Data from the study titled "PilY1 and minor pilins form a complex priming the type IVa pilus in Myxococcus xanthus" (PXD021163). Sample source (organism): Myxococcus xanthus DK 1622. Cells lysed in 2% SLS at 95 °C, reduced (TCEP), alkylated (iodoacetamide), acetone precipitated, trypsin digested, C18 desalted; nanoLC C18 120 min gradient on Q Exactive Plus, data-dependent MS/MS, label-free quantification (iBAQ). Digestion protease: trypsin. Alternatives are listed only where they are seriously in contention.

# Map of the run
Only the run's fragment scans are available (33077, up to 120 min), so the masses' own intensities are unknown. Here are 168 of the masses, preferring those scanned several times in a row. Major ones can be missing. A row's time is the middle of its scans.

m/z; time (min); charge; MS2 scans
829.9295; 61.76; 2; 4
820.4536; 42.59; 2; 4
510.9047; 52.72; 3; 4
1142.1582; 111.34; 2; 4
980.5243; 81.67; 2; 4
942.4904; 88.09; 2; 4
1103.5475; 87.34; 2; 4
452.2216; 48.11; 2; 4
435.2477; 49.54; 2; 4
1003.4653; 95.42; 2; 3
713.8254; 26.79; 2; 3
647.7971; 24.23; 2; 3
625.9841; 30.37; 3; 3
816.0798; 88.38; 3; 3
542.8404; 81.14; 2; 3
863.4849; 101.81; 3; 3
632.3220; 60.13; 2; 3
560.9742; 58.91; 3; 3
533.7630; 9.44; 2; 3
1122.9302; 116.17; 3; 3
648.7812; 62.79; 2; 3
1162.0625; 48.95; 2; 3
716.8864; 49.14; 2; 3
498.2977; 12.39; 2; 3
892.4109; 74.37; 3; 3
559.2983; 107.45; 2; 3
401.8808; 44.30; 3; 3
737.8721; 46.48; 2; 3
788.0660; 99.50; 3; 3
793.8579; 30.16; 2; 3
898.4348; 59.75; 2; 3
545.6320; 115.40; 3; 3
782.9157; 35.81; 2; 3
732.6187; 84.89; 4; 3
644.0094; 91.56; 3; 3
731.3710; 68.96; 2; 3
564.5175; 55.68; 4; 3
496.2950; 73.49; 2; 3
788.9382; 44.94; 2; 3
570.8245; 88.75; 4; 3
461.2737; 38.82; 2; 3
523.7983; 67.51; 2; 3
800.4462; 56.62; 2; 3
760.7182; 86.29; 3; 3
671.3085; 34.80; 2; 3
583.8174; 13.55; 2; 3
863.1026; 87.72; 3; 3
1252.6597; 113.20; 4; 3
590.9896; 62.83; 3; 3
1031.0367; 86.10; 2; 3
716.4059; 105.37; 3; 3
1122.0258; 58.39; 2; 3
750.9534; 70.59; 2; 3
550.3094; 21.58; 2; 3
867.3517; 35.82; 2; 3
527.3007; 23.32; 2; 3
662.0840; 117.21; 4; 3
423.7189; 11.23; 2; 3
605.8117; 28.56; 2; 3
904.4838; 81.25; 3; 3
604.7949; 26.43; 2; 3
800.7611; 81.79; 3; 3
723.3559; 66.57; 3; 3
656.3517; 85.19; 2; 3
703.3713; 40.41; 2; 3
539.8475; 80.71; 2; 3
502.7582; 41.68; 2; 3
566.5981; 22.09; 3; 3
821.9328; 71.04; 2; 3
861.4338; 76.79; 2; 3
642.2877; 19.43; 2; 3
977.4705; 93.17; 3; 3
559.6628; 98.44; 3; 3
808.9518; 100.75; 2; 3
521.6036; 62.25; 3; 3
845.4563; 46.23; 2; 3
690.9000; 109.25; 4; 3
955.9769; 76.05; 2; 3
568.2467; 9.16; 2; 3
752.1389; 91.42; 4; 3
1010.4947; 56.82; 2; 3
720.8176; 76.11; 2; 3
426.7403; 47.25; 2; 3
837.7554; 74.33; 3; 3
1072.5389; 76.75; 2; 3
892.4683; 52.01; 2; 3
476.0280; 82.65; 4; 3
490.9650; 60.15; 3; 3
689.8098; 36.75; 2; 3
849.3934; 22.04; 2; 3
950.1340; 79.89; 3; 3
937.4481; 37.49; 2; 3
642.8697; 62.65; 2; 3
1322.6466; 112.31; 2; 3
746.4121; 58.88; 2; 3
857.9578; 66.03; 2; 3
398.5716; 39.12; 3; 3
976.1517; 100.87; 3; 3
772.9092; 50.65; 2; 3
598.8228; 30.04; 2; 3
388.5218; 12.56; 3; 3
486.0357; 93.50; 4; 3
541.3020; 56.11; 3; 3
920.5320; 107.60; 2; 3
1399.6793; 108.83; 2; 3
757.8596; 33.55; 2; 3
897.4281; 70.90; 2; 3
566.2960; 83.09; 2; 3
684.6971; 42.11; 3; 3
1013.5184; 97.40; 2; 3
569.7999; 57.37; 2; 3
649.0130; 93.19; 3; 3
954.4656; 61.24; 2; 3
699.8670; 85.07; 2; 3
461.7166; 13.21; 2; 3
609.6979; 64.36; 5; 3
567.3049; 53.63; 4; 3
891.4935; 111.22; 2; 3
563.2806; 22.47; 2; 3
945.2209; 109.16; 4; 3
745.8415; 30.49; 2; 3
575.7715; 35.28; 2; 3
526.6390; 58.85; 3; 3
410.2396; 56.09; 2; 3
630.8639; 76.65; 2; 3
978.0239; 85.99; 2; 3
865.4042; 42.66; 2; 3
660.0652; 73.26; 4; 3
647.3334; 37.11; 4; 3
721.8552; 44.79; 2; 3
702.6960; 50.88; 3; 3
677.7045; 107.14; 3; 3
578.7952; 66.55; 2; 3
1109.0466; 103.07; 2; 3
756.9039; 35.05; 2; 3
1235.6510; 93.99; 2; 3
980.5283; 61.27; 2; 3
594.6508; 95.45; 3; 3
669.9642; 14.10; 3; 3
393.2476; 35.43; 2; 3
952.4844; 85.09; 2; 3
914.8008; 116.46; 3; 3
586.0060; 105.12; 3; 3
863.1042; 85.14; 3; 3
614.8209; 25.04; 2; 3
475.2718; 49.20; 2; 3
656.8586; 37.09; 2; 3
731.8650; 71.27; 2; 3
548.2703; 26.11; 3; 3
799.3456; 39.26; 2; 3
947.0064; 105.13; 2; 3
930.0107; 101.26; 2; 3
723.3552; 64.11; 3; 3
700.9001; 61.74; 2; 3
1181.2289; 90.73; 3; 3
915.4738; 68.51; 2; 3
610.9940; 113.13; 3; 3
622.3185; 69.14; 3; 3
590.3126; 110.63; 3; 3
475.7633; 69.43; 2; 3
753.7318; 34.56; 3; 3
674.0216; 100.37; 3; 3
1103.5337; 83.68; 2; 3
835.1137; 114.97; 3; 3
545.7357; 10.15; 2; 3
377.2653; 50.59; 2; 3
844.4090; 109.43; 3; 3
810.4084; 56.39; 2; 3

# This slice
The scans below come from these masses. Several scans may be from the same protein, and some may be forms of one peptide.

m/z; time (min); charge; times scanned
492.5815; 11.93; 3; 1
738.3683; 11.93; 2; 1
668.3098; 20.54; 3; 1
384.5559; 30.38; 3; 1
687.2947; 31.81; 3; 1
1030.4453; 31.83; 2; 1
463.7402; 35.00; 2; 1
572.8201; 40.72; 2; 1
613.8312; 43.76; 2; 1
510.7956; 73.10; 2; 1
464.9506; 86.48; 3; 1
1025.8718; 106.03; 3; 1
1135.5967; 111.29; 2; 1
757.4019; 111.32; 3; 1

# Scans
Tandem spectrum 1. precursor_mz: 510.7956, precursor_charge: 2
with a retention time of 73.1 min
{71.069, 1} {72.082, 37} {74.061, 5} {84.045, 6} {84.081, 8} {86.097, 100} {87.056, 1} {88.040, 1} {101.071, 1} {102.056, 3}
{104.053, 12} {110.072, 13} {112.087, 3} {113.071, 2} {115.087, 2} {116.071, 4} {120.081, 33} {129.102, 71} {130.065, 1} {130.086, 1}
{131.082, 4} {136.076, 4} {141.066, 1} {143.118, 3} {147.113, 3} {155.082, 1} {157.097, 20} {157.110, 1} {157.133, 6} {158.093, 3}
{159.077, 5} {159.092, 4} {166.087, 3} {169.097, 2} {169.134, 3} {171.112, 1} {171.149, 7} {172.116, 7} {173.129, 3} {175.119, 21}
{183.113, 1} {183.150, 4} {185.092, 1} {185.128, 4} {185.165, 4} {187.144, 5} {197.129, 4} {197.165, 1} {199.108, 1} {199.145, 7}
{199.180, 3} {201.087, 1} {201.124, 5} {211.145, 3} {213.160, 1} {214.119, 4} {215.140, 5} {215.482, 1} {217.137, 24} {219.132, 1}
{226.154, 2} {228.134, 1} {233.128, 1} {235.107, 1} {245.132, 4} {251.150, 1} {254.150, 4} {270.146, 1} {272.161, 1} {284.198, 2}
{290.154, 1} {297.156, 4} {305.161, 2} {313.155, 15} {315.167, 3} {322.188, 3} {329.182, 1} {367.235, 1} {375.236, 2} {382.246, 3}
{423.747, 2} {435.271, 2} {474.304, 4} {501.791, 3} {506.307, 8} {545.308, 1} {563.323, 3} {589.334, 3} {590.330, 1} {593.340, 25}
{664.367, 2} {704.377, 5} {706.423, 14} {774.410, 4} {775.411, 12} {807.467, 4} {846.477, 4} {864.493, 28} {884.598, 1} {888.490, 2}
Best match: GVGTLSALFR
Confidence: very high, 99%
Source protein: histidine kinase (MXAN_0399, Q1DFA3)
Peak labels: 86.10 is imm(L/I) | 129.10 is a2 | 72.08 is imm(V) | 120.08 is imm(F) | 864.49 is y8 | 593.34 is y5 | 175.12 is y1 | 157.10 is b2 | 706.42 is y6 | 506.31 is y4 | 157.13 is internal-AL-CO | 187.14 is internal-TL-CO | 74.06 is imm(T) | 201.12 is internal-LS | 159.08 is internal-GT | 215.14 is internal-TL | 807.47 is y7 | 254.15 is internal-GTL-H2O | 185.13 is internal-AL | 846.48 is b9 | 197.13 is internal-TL-H2O | 131.08 is internal-GT-CO | 214.12 is b3 | 297.16 is b4-H2O | 158.09 is y1-NH3 | 322.19 is y2 | 501.79 is precursor-H2O 2+ | 173.13 is internal-LS-CO | 315.17 is b4 | 112.09 is imm(R-NH3) | 435.27 is y3 | 423.75 is y8-H2O 2+ | 305.16 is y2-NH3 | 272.16 is internal-GTL | 157.11 is y1-H2O | 141.07 is internal-GT-H2O | 183.11 is internal-LS-H2O

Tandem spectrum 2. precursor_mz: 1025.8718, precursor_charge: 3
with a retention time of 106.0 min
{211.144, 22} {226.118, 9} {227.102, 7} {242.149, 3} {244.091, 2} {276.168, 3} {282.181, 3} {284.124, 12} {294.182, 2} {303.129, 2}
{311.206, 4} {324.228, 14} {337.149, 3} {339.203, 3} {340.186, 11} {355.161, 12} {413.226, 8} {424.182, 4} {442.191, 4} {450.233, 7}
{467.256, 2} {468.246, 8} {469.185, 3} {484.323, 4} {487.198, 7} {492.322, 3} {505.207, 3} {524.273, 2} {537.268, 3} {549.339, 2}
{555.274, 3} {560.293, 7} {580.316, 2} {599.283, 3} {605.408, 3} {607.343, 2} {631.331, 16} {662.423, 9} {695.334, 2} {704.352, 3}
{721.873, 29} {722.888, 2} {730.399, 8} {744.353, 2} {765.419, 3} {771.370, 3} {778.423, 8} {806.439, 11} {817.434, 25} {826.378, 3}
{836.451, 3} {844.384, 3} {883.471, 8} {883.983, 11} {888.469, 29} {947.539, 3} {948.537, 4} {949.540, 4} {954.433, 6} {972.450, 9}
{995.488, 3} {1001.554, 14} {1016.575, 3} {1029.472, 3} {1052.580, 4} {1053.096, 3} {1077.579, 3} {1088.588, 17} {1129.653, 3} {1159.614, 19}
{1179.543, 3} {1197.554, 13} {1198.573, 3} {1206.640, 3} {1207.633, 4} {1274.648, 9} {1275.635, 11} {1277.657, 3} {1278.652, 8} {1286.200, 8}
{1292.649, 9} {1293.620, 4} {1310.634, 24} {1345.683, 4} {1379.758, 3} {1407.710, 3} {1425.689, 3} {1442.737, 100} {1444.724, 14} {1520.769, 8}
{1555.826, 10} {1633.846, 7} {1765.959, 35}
Best match: AMTGGSPELQGPALPLLPADASLASVAFHTR
Confidence: low, 50%
Not ruled out: AMTGGSPELQGPALPLIPADASLASVAFHTR - low, 50%
These differ only by I and L, which have the same mass.
Source protein: histidine kinase (MXAN_0399, Q1DFA3)
Peak labels under the best match: 1442.74 is y14 | 1765.96 is y17 | 721.87 is y14 2+ | 888.47 is y8 | 817.43 is y7 | 1310.63 is b14 | 211.14 is internal-LP | 1159.61 is y11 | 1088.59 is y10 | 631.33 is y5 | 1001.55 is y9 | 324.23 is internal-LPL | 1197.55 is b13 | 355.16 is internal-PADA | 284.12 is internal-PAD | 340.19 is internal-PEL | 1555.83 is y15 | 1274.65 is y12 | 226.12 is internal-GPA | 972.45 is b10 | 883.47 is y17 2+ | 730.40 is y6 | 468.25 is internal-PELQ | 1286.20 is y25 2+ | 778.42 is y15 2+ | 1520.77 is b16 | 413.23 is y3 | 227.10 is internal-PE | 1633.85 is b17 | 487.20 is b6-H2O | 560.29 is y4 | 954.43 is b10-H2O | 1052.58 is y21 2+ | 1293.62 is b14-NH3 | 1345.68 is y13 | 442.19 is internal-PADAS | 826.38 is b9-H2O | 555.27 is internal-PADASL | 282.18 is internal-PAL | 1407.71 is b15 | 276.17 is y2 | 1029.47 is b11 | 339.20 is internal-GPAL | 505.21 is b6 | 1179.54 is b13-H2O | 844.38 is b9 | 242.15 is internal-LQ | 607.34 is internal-PLLPAD | 303.13 is internal-TGGS | 580.32 is y11 2+

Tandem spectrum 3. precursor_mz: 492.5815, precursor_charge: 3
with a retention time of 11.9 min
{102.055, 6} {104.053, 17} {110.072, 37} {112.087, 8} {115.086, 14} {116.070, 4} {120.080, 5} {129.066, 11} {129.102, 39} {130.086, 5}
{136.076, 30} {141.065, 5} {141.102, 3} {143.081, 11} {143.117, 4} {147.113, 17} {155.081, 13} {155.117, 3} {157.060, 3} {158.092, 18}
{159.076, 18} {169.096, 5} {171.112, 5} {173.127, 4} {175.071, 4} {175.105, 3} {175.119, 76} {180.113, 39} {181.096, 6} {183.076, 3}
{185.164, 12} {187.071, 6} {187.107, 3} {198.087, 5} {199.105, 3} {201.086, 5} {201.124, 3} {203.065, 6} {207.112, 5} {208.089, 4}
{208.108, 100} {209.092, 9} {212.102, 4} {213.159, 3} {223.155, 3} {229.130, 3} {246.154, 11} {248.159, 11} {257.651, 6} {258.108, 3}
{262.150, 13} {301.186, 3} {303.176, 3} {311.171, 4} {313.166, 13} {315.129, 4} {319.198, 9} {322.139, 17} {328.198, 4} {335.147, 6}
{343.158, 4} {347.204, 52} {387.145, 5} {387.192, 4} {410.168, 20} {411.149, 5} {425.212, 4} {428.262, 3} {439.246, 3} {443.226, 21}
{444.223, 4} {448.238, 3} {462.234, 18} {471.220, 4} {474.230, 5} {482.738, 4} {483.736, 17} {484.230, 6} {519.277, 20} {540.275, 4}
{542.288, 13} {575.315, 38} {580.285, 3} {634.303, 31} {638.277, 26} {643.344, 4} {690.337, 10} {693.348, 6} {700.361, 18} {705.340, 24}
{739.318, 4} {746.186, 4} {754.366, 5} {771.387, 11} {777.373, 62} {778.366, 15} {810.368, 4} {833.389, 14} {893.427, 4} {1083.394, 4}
Best match: KAQDVTGAADAEATK
Confidence: very high, 99%
Source protein: Protein HflC (hflC, Q1D7J8)
Peak labels: 129.10 is y1-H2O | 634.30 is y6 | 705.34 is y7 | 443.23 is b4 | 519.28 is y5 | 700.36 is b7 | 147.11 is y1 | 833.39 is y9 | 542.29 is b5 | 313.17 is b6-H2O 2+ | 771.39 is b8 | 248.16 is y2 | 319.20 is y3 | 102.06 is imm(E) | 754.37 is b8-NH3 | 130.09 is y1-NH3 | 643.34 is b6 | 311.17 is b3-NH3 | 425.21 is b4-H2O | 328.20 is b3 | 116.07 is y2-NH3 2+ | 448.24 is y4 | 301.19 is y3-H2O

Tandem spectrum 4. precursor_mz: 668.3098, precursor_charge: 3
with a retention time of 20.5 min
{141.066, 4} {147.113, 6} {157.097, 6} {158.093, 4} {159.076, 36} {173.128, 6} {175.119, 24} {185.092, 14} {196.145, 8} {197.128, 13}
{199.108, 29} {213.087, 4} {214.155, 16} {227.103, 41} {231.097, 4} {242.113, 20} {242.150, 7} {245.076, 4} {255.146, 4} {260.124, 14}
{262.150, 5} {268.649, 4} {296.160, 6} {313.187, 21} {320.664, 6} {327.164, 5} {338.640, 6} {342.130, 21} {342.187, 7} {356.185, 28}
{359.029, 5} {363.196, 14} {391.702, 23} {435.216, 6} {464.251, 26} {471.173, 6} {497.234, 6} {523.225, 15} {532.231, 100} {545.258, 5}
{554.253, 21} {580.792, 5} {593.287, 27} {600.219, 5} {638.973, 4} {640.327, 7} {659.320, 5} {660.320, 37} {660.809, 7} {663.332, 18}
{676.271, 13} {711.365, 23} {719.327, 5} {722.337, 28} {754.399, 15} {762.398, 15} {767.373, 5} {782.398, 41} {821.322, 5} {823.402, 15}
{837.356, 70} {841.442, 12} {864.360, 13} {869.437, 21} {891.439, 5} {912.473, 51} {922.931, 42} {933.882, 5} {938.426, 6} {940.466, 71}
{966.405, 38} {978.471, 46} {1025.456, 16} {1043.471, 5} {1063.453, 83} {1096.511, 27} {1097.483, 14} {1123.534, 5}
Best match: SAPMRPSAAAPEDEETTSR
Confidence: very high, 98%
Source protein: Aspartate ammonia-lyase (MXAN_3401, Q1D6X5)
Peak labels: 532.23 is y9 2+ | 1063.45 is y9 | 940.47 is b10 | 837.36 is y7 | 912.47 is a10 | 922.93 is y17 2+ | 227.10 is internal-PE | 966.41 is y8 | 159.08 is b2 | 199.11 is internal-PE-CO | 722.34 is y6 | 593.29 is y5 | 464.25 is y4 | 175.12 is y1 | 342.13 is internal-PED | 869.44 is b9 | 523.23 is y9-H2O 2+ | 185.09 is internal-PS | 363.20 is y3 | 640.33 is b6 | 320.66 is b6 2+ | 471.17 is internal-PEDE | 157.10 is internal-PS-CO | 435.22 is b9 2+ | 262.15 is y2 | 327.16 is internal-PSAA | 158.09 is y1-NH3 | 231.10 is internal-ET | 213.09 is internal-ET-H2O | 245.08 is internal-ED | 141.07 is b2-H2O

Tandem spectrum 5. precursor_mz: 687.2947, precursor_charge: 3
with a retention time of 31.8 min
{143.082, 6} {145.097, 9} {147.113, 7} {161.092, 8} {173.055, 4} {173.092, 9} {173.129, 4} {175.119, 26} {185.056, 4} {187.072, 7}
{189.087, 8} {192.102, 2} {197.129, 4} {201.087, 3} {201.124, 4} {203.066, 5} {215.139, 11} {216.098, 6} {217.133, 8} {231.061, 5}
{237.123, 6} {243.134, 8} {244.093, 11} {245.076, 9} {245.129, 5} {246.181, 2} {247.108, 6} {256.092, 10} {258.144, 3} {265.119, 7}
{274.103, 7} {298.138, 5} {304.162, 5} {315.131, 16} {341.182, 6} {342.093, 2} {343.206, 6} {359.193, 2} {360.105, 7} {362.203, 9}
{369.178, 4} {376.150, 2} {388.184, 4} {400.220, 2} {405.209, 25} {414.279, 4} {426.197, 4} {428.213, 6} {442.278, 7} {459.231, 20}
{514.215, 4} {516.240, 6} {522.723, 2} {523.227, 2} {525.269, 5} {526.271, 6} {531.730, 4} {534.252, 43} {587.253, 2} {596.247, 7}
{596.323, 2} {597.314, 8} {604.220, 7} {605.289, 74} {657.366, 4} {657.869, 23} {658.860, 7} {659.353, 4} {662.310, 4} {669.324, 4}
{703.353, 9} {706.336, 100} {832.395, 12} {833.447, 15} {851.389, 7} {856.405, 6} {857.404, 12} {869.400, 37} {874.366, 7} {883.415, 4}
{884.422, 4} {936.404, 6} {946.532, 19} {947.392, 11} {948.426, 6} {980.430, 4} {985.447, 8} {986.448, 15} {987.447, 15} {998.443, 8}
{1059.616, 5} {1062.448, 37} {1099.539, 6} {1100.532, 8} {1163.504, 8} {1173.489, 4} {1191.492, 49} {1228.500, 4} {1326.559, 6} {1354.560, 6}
Best match: STNRPFEDDEYTAETER
Confidence: high, 90%
Source protein: Protein HflC (hflC, Q1D7J8)
Peak labels: 706.34 is y6 | 605.29 is y5 | 1191.49 is b10 | 534.25 is y4 | 1062.45 is b9 | 869.40 is y7 | 175.12 is y1 | 405.21 is y3 | 459.23 is b4 | 832.40 is b7 | 703.35 is b6 | 145.10 is internal-TA-CO | 245.08 is internal-ED | 173.09 is internal-TA | 189.09 is b2 | 1163.50 is a10 | 161.09 is a2 | 998.44 is y8 | 217.13 is internal-PF-CO | 851.39 is y7-H2O | 265.12 is internal-YT | 360.11 is internal-EDD | 596.25 is b10 2+ | 936.40 is y15 2+ | 516.24 is y4-H2O | 237.12 is internal-YT-CO | 247.11 is internal-YT-H2O | 216.10 is internal-TN | 1354.56 is b11 | 1326.56 is a11 | 245.13 is internal-PF | 231.06 is internal-DD | 203.07 is internal-DD-CO | 304.16 is y2 | 531.73 is b9 2+ | 980.43 is y8-H2O | 426.20 is y7-H2O 2+ | 1228.50 is y10 | 1173.49 is b10-H2O | 388.18 is y3-NH3 | 201.09 is internal-AE | 342.09 is internal-EDD-H2O | 523.23 is b9-H2O 2+ M+1 | 522.72 is b9-H2O 2+

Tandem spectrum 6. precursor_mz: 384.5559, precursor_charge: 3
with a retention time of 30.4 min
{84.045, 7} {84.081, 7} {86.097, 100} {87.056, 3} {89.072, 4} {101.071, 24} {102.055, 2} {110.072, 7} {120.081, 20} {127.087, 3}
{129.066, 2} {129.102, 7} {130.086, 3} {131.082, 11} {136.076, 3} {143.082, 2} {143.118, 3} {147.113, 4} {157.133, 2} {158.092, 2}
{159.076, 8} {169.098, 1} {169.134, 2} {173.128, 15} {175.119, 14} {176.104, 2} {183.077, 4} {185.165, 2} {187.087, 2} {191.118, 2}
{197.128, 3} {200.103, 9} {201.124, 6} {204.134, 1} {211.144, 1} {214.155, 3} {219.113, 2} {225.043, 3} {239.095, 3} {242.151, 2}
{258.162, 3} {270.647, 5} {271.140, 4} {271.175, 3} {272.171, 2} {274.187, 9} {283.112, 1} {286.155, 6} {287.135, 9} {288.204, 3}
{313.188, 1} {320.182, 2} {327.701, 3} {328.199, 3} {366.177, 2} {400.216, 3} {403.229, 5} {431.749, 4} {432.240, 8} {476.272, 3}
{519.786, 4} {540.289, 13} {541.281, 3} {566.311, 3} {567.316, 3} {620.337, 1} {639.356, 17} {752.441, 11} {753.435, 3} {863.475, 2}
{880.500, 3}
Best match: ISAQIVHEVR
Confidence: very high, 99%
Source protein: a variant or close relative of histidine kinase (MXAN_0399, Q1DFA3)
Peak labels: 86.10 is imm(L/I) | 101.07 is imm(Q) | 639.36 is y5 | 173.13 is a2 | 175.12 is y1 | 540.29 is y4 | 131.08 is internal-SA-CO | 752.44 is y6 | 287.14 is internal-SAQ | 200.10 is internal-AQ | 274.19 is y2 | 159.08 is internal-SA | 432.24 is y7-NH3 2+ | 84.05 is imm(E-H2O) | 110.07 is imm(H) | 201.12 is b2 | 270.65 is y4 2+ | 403.23 is y3 | 519.79 is y9 2+ | 431.75 is y7-H2O 2+ | 400.22 is b4 | 880.50 is y7 | 214.16 is internal-QI-CO | 476.27 is y8 2+ | 242.15 is internal-QI | 158.09 is y1-NH3 | 320.18 is y5 2+ | 102.06 is imm(E) | 863.48 is y7-NH3 | 366.18 is internal-VHE | 313.19 is internal-AQI

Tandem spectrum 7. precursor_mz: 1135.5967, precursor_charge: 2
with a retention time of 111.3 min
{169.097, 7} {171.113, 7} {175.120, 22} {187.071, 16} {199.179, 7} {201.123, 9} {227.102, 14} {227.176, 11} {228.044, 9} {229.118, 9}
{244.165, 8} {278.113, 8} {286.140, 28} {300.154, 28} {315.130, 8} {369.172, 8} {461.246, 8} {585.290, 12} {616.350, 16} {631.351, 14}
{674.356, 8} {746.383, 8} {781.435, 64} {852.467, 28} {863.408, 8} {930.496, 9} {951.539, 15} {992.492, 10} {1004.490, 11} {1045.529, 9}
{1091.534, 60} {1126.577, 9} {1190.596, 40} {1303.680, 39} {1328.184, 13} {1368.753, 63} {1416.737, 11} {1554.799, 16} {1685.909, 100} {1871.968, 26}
Best match: EGVLGEPATLLVSAESAAELASR
Confidence: high, 90%
Source protein: histidine kinase (MXAN_0399, Q1DFA3)
Peak labels: 1685.91 is y17 | 1091.53 is y11 | 1190.60 is y12 | 1303.68 is y13 | 286.14 is b3 | 300.15 is internal-LGE | 1871.97 is y19 | 175.12 is y1 | 187.07 is b2 | 227.10 is internal-EP | 585.29 is b6 | 227.18 is internal-LL | 1004.49 is y10 | 1126.58 is precursor-H2O 2+ | 199.18 is internal-LL-CO | 169.10 is internal-PA | 171.11 is internal-LG

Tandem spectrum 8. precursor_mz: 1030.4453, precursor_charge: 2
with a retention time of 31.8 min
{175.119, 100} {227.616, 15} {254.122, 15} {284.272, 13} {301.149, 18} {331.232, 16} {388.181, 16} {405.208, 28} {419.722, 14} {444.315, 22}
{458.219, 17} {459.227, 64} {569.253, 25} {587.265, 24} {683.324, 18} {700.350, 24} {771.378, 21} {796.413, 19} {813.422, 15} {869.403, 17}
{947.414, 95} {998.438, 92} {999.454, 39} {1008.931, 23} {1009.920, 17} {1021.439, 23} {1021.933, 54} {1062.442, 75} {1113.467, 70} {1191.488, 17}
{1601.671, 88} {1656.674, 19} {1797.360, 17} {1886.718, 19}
The same neutral mass as scan 5, at another charge and at about the same time. The peaks in common include that scan's b4, b9, b10, y1, y3, y7 and y8.
Best match: STNRPFEDDEYTAETER
Confidence: high, 90%
Source protein: Protein HflC (hflC, Q1D7J8)
Peak labels: 175.12 is y1 | 947.41 is b8 | 998.44 is y8 | 1601.67 is y13 | 1062.44 is b9 | 1113.47 is y9 | 459.23 is b4 | 1021.93 is precursor-NH3 2+ | 405.21 is y3 | 1021.44 is precursor-H2O 2+ | 1191.49 is b10 | 869.40 is y7 | 388.18 is y3-NH3

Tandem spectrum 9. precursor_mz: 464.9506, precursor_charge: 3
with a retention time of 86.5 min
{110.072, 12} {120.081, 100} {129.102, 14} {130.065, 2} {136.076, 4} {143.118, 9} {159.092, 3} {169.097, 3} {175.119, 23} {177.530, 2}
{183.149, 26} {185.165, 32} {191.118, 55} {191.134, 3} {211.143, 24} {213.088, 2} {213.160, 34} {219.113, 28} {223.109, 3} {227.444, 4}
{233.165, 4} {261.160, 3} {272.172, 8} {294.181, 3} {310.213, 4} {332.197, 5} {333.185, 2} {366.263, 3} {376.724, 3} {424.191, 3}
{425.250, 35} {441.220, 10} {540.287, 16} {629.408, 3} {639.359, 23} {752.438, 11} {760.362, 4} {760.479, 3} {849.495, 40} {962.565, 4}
Best match: AFLVLPLVVHER
Confidence: very high, 99%
Source protein: histidine kinase (MXAN_0399, Q1DFA3)
Peak labels: 120.08 is imm(F) | 191.12 is a2 | 849.50 is y7 | 425.25 is y7 2+ | 213.16 is internal-LV | 185.17 is internal-LV-CO | 219.11 is b2 | 183.15 is internal-LP-CO | 211.14 is internal-LP | 639.36 is y5 | 175.12 is y1 | 540.29 is y4 | 110.07 is imm(H) | 752.44 is y6 | 441.22 is y3 | 332.20 is b3 | 233.17 is internal-FL-CO | 310.21 is internal-VLP | 376.72 is y6 2+ | 261.16 is internal-FL | 424.19 is y3-NH3

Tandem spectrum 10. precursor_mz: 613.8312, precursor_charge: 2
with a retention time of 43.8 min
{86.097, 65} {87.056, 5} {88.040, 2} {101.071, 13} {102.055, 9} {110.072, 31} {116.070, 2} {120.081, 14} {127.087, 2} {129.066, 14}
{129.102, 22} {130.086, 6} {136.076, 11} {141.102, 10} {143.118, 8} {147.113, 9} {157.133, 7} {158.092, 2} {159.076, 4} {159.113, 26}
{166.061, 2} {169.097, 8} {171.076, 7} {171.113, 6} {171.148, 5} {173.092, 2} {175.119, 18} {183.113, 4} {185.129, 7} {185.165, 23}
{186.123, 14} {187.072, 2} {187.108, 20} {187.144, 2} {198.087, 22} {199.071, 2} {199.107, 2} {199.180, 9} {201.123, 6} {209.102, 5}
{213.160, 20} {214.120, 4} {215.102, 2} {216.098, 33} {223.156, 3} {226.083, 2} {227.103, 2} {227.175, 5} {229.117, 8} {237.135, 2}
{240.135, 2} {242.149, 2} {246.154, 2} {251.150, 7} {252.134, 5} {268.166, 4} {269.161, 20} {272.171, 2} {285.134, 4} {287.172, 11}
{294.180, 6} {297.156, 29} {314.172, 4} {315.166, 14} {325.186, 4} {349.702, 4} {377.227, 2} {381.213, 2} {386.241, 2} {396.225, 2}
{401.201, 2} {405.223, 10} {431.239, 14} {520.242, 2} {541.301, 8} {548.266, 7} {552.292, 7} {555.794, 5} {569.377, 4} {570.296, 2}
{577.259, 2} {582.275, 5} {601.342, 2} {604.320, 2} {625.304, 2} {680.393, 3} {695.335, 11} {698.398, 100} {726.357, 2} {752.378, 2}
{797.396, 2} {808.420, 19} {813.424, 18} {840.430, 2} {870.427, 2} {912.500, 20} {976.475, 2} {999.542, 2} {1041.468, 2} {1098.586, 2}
Best match: GASVVDPGLHFK
Confidence: very high, 99%
Source protein: Protein HflC (hflC, Q1D7J8)
Peak labels: 698.40 is y6 | 86.10 is imm(L/I) | 216.10 is b3 | 110.07 is imm(H) | 297.16 is b4-H2O | 159.11 is internal-SV-CO | 198.09 is b3-H2O | 129.10 is y1-H2O | 912.50 is y8 | 187.11 is internal-SV | 813.42 is y7 | 120.08 is imm(F) | 129.07 is b2 | 315.17 is b4 | 431.24 is y3 | 101.07 is a2 | 287.17 is a4 | 405.22 is internal-PGLH | 147.11 is y1 | 143.12 is internal-GL-CO | 169.10 is internal-SV-H2O | 251.15 is internal-LH | 552.29 is internal-PGLHF | 171.11 is internal-GL | 294.18 is y2 | 130.09 is y1-NH3 | 349.70 is y6 2+ | 268.17 is internal-PGL | 285.13 is internal-HF | 159.08 is internal-AS | 314.17 is internal-VVD | 223.16 is internal-LH-CO | 215.10 is internal-VD | 401.20 is internal-SVVD | 1098.59 is y10 | 601.34 is y5 | 88.04 is imm(D) | 396.23 is b5-H2O

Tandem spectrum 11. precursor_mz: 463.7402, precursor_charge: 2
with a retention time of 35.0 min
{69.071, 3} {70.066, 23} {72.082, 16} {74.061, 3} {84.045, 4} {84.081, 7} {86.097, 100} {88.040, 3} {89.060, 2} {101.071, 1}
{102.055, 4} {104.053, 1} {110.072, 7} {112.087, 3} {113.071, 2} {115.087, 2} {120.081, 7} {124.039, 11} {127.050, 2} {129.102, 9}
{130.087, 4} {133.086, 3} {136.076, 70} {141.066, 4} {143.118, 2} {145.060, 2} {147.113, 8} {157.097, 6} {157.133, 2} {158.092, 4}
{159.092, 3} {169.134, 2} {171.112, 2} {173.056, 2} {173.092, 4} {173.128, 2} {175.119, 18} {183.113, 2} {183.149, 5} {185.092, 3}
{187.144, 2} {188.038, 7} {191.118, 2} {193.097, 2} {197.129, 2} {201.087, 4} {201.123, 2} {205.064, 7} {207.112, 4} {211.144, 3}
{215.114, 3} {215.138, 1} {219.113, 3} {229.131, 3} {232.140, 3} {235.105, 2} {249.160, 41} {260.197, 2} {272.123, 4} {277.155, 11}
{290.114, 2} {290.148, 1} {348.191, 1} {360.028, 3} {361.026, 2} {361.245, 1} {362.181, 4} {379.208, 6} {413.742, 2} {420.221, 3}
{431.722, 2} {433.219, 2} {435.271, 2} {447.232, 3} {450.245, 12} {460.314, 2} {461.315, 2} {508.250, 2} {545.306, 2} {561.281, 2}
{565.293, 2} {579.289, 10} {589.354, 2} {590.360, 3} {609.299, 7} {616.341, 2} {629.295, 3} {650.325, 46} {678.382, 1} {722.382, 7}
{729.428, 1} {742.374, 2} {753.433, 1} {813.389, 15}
Best match: IYAEAFGR
Confidence: very high, 99%
Source protein: Protein HflC (hflC, Q1D7J8)
Peak labels: 86.10 is imm(L/I) | 136.08 is imm(Y) | 650.33 is y6 | 249.16 is a2 | 175.12 is y1 | 813.39 is y7 | 450.25 is y4 | 277.16 is b2 | 579.29 is y5 | 120.08 is imm(F) | 379.21 is y3 | 102.06 is imm(E) | 173.09 is internal-AE-CO | 207.11 is internal-YA-CO | 84.05 is imm(E-H2O) | 272.12 is internal-AEA | 158.09 is y1-NH3 | 362.18 is y3-NH3 | 201.09 is internal-AE | 232.14 is y2 | 219.11 is internal-AF | 112.09 is imm(R-NH3) | 215.11 is y2-NH3 | 235.11 is internal-YA | 191.12 is internal-AF-CO | 561.28 is y5-H2O | 433.22 is y4-NH3 | 348.19 is b3 | 290.15 is y5 2+

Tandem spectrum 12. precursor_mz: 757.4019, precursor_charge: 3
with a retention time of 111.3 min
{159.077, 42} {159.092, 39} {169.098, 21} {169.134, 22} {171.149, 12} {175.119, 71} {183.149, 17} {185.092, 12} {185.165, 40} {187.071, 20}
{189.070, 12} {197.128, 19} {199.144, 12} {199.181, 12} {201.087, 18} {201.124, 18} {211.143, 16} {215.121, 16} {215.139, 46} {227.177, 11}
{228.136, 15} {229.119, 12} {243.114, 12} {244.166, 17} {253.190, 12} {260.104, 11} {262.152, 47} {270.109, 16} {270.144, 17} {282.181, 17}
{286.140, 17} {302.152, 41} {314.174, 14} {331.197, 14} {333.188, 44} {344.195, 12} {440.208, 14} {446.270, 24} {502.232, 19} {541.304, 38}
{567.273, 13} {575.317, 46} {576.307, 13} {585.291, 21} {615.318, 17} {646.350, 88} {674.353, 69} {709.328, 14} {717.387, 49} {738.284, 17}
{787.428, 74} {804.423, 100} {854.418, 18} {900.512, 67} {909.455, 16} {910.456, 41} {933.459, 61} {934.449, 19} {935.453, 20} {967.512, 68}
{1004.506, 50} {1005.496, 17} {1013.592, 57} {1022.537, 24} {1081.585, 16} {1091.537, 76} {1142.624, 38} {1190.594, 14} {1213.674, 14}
Same neutral mass as scan 7, in a different charge state and at about the same time. The peaks in common include that scan's b2, b3, b6, y1, y10, y11 and y12.
Best match: EGVLGEPATLLVSAESAAELASR
Confidence: very high, 99%
Source protein: histidine kinase (MXAN_0399, Q1DFA3)
Peak labels: 804.42 is y8 | 646.35 is y6 | 1091.54 is y11 | 175.12 is y1 | 967.51 is b10 | 933.46 is y9 | 1004.51 is y10 | 717.39 is y7 | 262.15 is y2 | 215.14 is internal-TL | 575.32 is y5 | 333.19 is y3 | 159.08 is a2 | 446.27 is y4 | 585.29 is b6 | 169.10 is internal-PA | 187.07 is b2 | 197.13 is internal-TL-H2O | 201.09 is internal-AE | 854.42 is b9 | 270.14 is internal-PAT | 286.14 is b3 | 1190.59 is y12 | 314.17 is internal-AEL | 567.27 is b6-H2O | 199.18 is internal-LL-CO | 227.18 is internal-LL

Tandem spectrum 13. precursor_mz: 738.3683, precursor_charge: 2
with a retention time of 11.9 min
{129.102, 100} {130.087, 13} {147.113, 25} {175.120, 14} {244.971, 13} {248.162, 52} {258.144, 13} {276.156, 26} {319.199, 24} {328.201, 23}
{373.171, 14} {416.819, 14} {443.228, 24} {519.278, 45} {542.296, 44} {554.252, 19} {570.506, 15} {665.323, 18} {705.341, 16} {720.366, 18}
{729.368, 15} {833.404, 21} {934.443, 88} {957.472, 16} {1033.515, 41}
Same neutral mass as scan 3, in a different charge state and at about the same time. Shared peaks include scan 3's b4, b5, y1, y2, y3, y5, y7 and y9.
Best match: KAQDVTGAADAEATK
Confidence: very high, 99%
Source protein: Protein HflC (hflC, Q1D7J8)
Peak labels: 129.10 is y1-H2O | 934.44 is y10 | 248.16 is y2 | 519.28 is y5 | 542.30 is b5 | 1033.52 is y11 | 147.11 is y1 | 319.20 is y3 | 443.23 is b4 | 328.20 is b3 | 833.40 is y9 | 665.32 is b14 2+ | 705.34 is y7 | 957.47 is b10 | 729.37 is precursor-H2O 2+ | 373.17 is internal-DVTG | 130.09 is y1-NH3 | 258.14 is internal-VTG

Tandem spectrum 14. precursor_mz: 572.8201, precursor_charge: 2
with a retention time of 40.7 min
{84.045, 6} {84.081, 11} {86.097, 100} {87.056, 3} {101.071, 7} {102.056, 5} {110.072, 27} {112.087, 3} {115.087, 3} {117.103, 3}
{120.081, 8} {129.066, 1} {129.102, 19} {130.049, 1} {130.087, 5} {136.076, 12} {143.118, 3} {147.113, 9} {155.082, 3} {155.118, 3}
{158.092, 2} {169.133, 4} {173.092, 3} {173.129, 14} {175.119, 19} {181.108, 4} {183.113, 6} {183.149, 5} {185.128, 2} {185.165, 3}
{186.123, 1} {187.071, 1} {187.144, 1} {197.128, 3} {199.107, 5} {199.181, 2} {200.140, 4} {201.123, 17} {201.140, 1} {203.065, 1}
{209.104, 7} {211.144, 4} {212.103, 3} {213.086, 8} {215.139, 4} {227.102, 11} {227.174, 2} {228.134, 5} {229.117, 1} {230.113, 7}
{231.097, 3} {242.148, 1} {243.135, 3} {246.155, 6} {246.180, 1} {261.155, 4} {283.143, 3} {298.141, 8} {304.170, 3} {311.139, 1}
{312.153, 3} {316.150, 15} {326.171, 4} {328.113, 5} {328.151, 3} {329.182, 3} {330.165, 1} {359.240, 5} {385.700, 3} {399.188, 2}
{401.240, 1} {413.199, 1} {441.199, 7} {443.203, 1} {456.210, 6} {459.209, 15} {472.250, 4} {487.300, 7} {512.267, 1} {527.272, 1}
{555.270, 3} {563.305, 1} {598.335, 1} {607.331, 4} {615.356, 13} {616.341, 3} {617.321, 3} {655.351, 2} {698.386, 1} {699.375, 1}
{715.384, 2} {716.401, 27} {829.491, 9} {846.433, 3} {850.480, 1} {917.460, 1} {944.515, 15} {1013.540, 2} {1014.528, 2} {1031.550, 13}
Best match: LSDLTQQLAR
Confidence: very high, 99%
Source protein: Aspartate ammonia-lyase (MXAN_3401, Q1D6X5)
Peak labels: 86.10 is imm(L/I) | 716.40 is y6 | 175.12 is y1 | 201.12 is b2 | 944.52 is y8 | 316.15 is b3 | 173.13 is a2 | 1031.55 is y9 | 615.36 is y5 | 829.49 is y7 | 298.14 is b3-H2O | 487.30 is y4 | 101.07 is imm(Q) | 230.11 is internal-TQ | 183.11 is b2-H2O | 246.16 is y2 | 84.05 is imm(Q-NH3) | 359.24 is y3 | 215.14 is internal-LT | 197.13 is internal-LT-H2O | 212.10 is internal-TQ-H2O | 312.15 is internal-DLT-H2O | 112.09 is imm(R-NH3) | 158.09 is y1-NH3 | 1014.53 is y9-NH3 | 185.13 is internal-LA | 1013.54 is y9-H2O | 229.12 is internal-DL | 598.34 is y5-NH3 | 203.07 is internal-SD | 330.17 is internal-DLT | 242.15 is internal-QL | 699.38 is y6-NH3 | 187.14 is internal-LT-CO | 512.27 is b5-H2O

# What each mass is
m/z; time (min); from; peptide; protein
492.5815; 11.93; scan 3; KAQDVTGAADAEATK; hflC
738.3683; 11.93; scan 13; KAQDVTGAADAEATK; hflC
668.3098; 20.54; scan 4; SAPMRPSAAAPEDEETTSR; Aspartate ammonia-lyase (Q1D6X5)
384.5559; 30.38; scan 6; ISAQIVHEVR; a variant or close relative of histidine kinase (Q1DFA3)
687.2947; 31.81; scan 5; STNRPFEDDEYTAETER; hflC
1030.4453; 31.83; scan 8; STNRPFEDDEYTAETER; hflC
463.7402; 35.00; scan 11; IYAEAFGR; hflC
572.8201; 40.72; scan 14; LSDLTQQLAR; Aspartate ammonia-lyase (Q1D6X5)
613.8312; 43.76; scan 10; GASVVDPGLHFK; hflC
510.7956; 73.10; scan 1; GVGTLSALFR; histidine kinase (Q1DFA3)
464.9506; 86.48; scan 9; AFLVLPLVVHER; histidine kinase (Q1DFA3)
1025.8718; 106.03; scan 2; AMTGGSPELQGPALPLLPADASLASVAFHTR (I or L uncertain); histidine kinase (Q1DFA3)
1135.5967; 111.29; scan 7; EGVLGEPATLLVSAESAAELASR; histidine kinase (Q1DFA3)
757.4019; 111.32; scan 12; EGVLGEPATLLVSAESAAELASR; histidine kinase (Q1DFA3)

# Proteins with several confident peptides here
- Scans 1, 2, 6, 7, 9 and 12: 5 peptides of histidine kinase (MXAN_0399, Q1DFA3) or of its close relatives.
- Scans 3, 5, 8, 10, 11 and 13: 4 peptides of Protein HflC (hflC, Q1D7J8). These scans cover residues 42-53, 138-154 and 249-271 of its 313 residues.
- Scans 4 and 14: 2 peptides of Aspartate ammonia-lyase (MXAN_3401, Q1D6X5). These scans cover residues 95-104 and 365-383 of its 737 residues.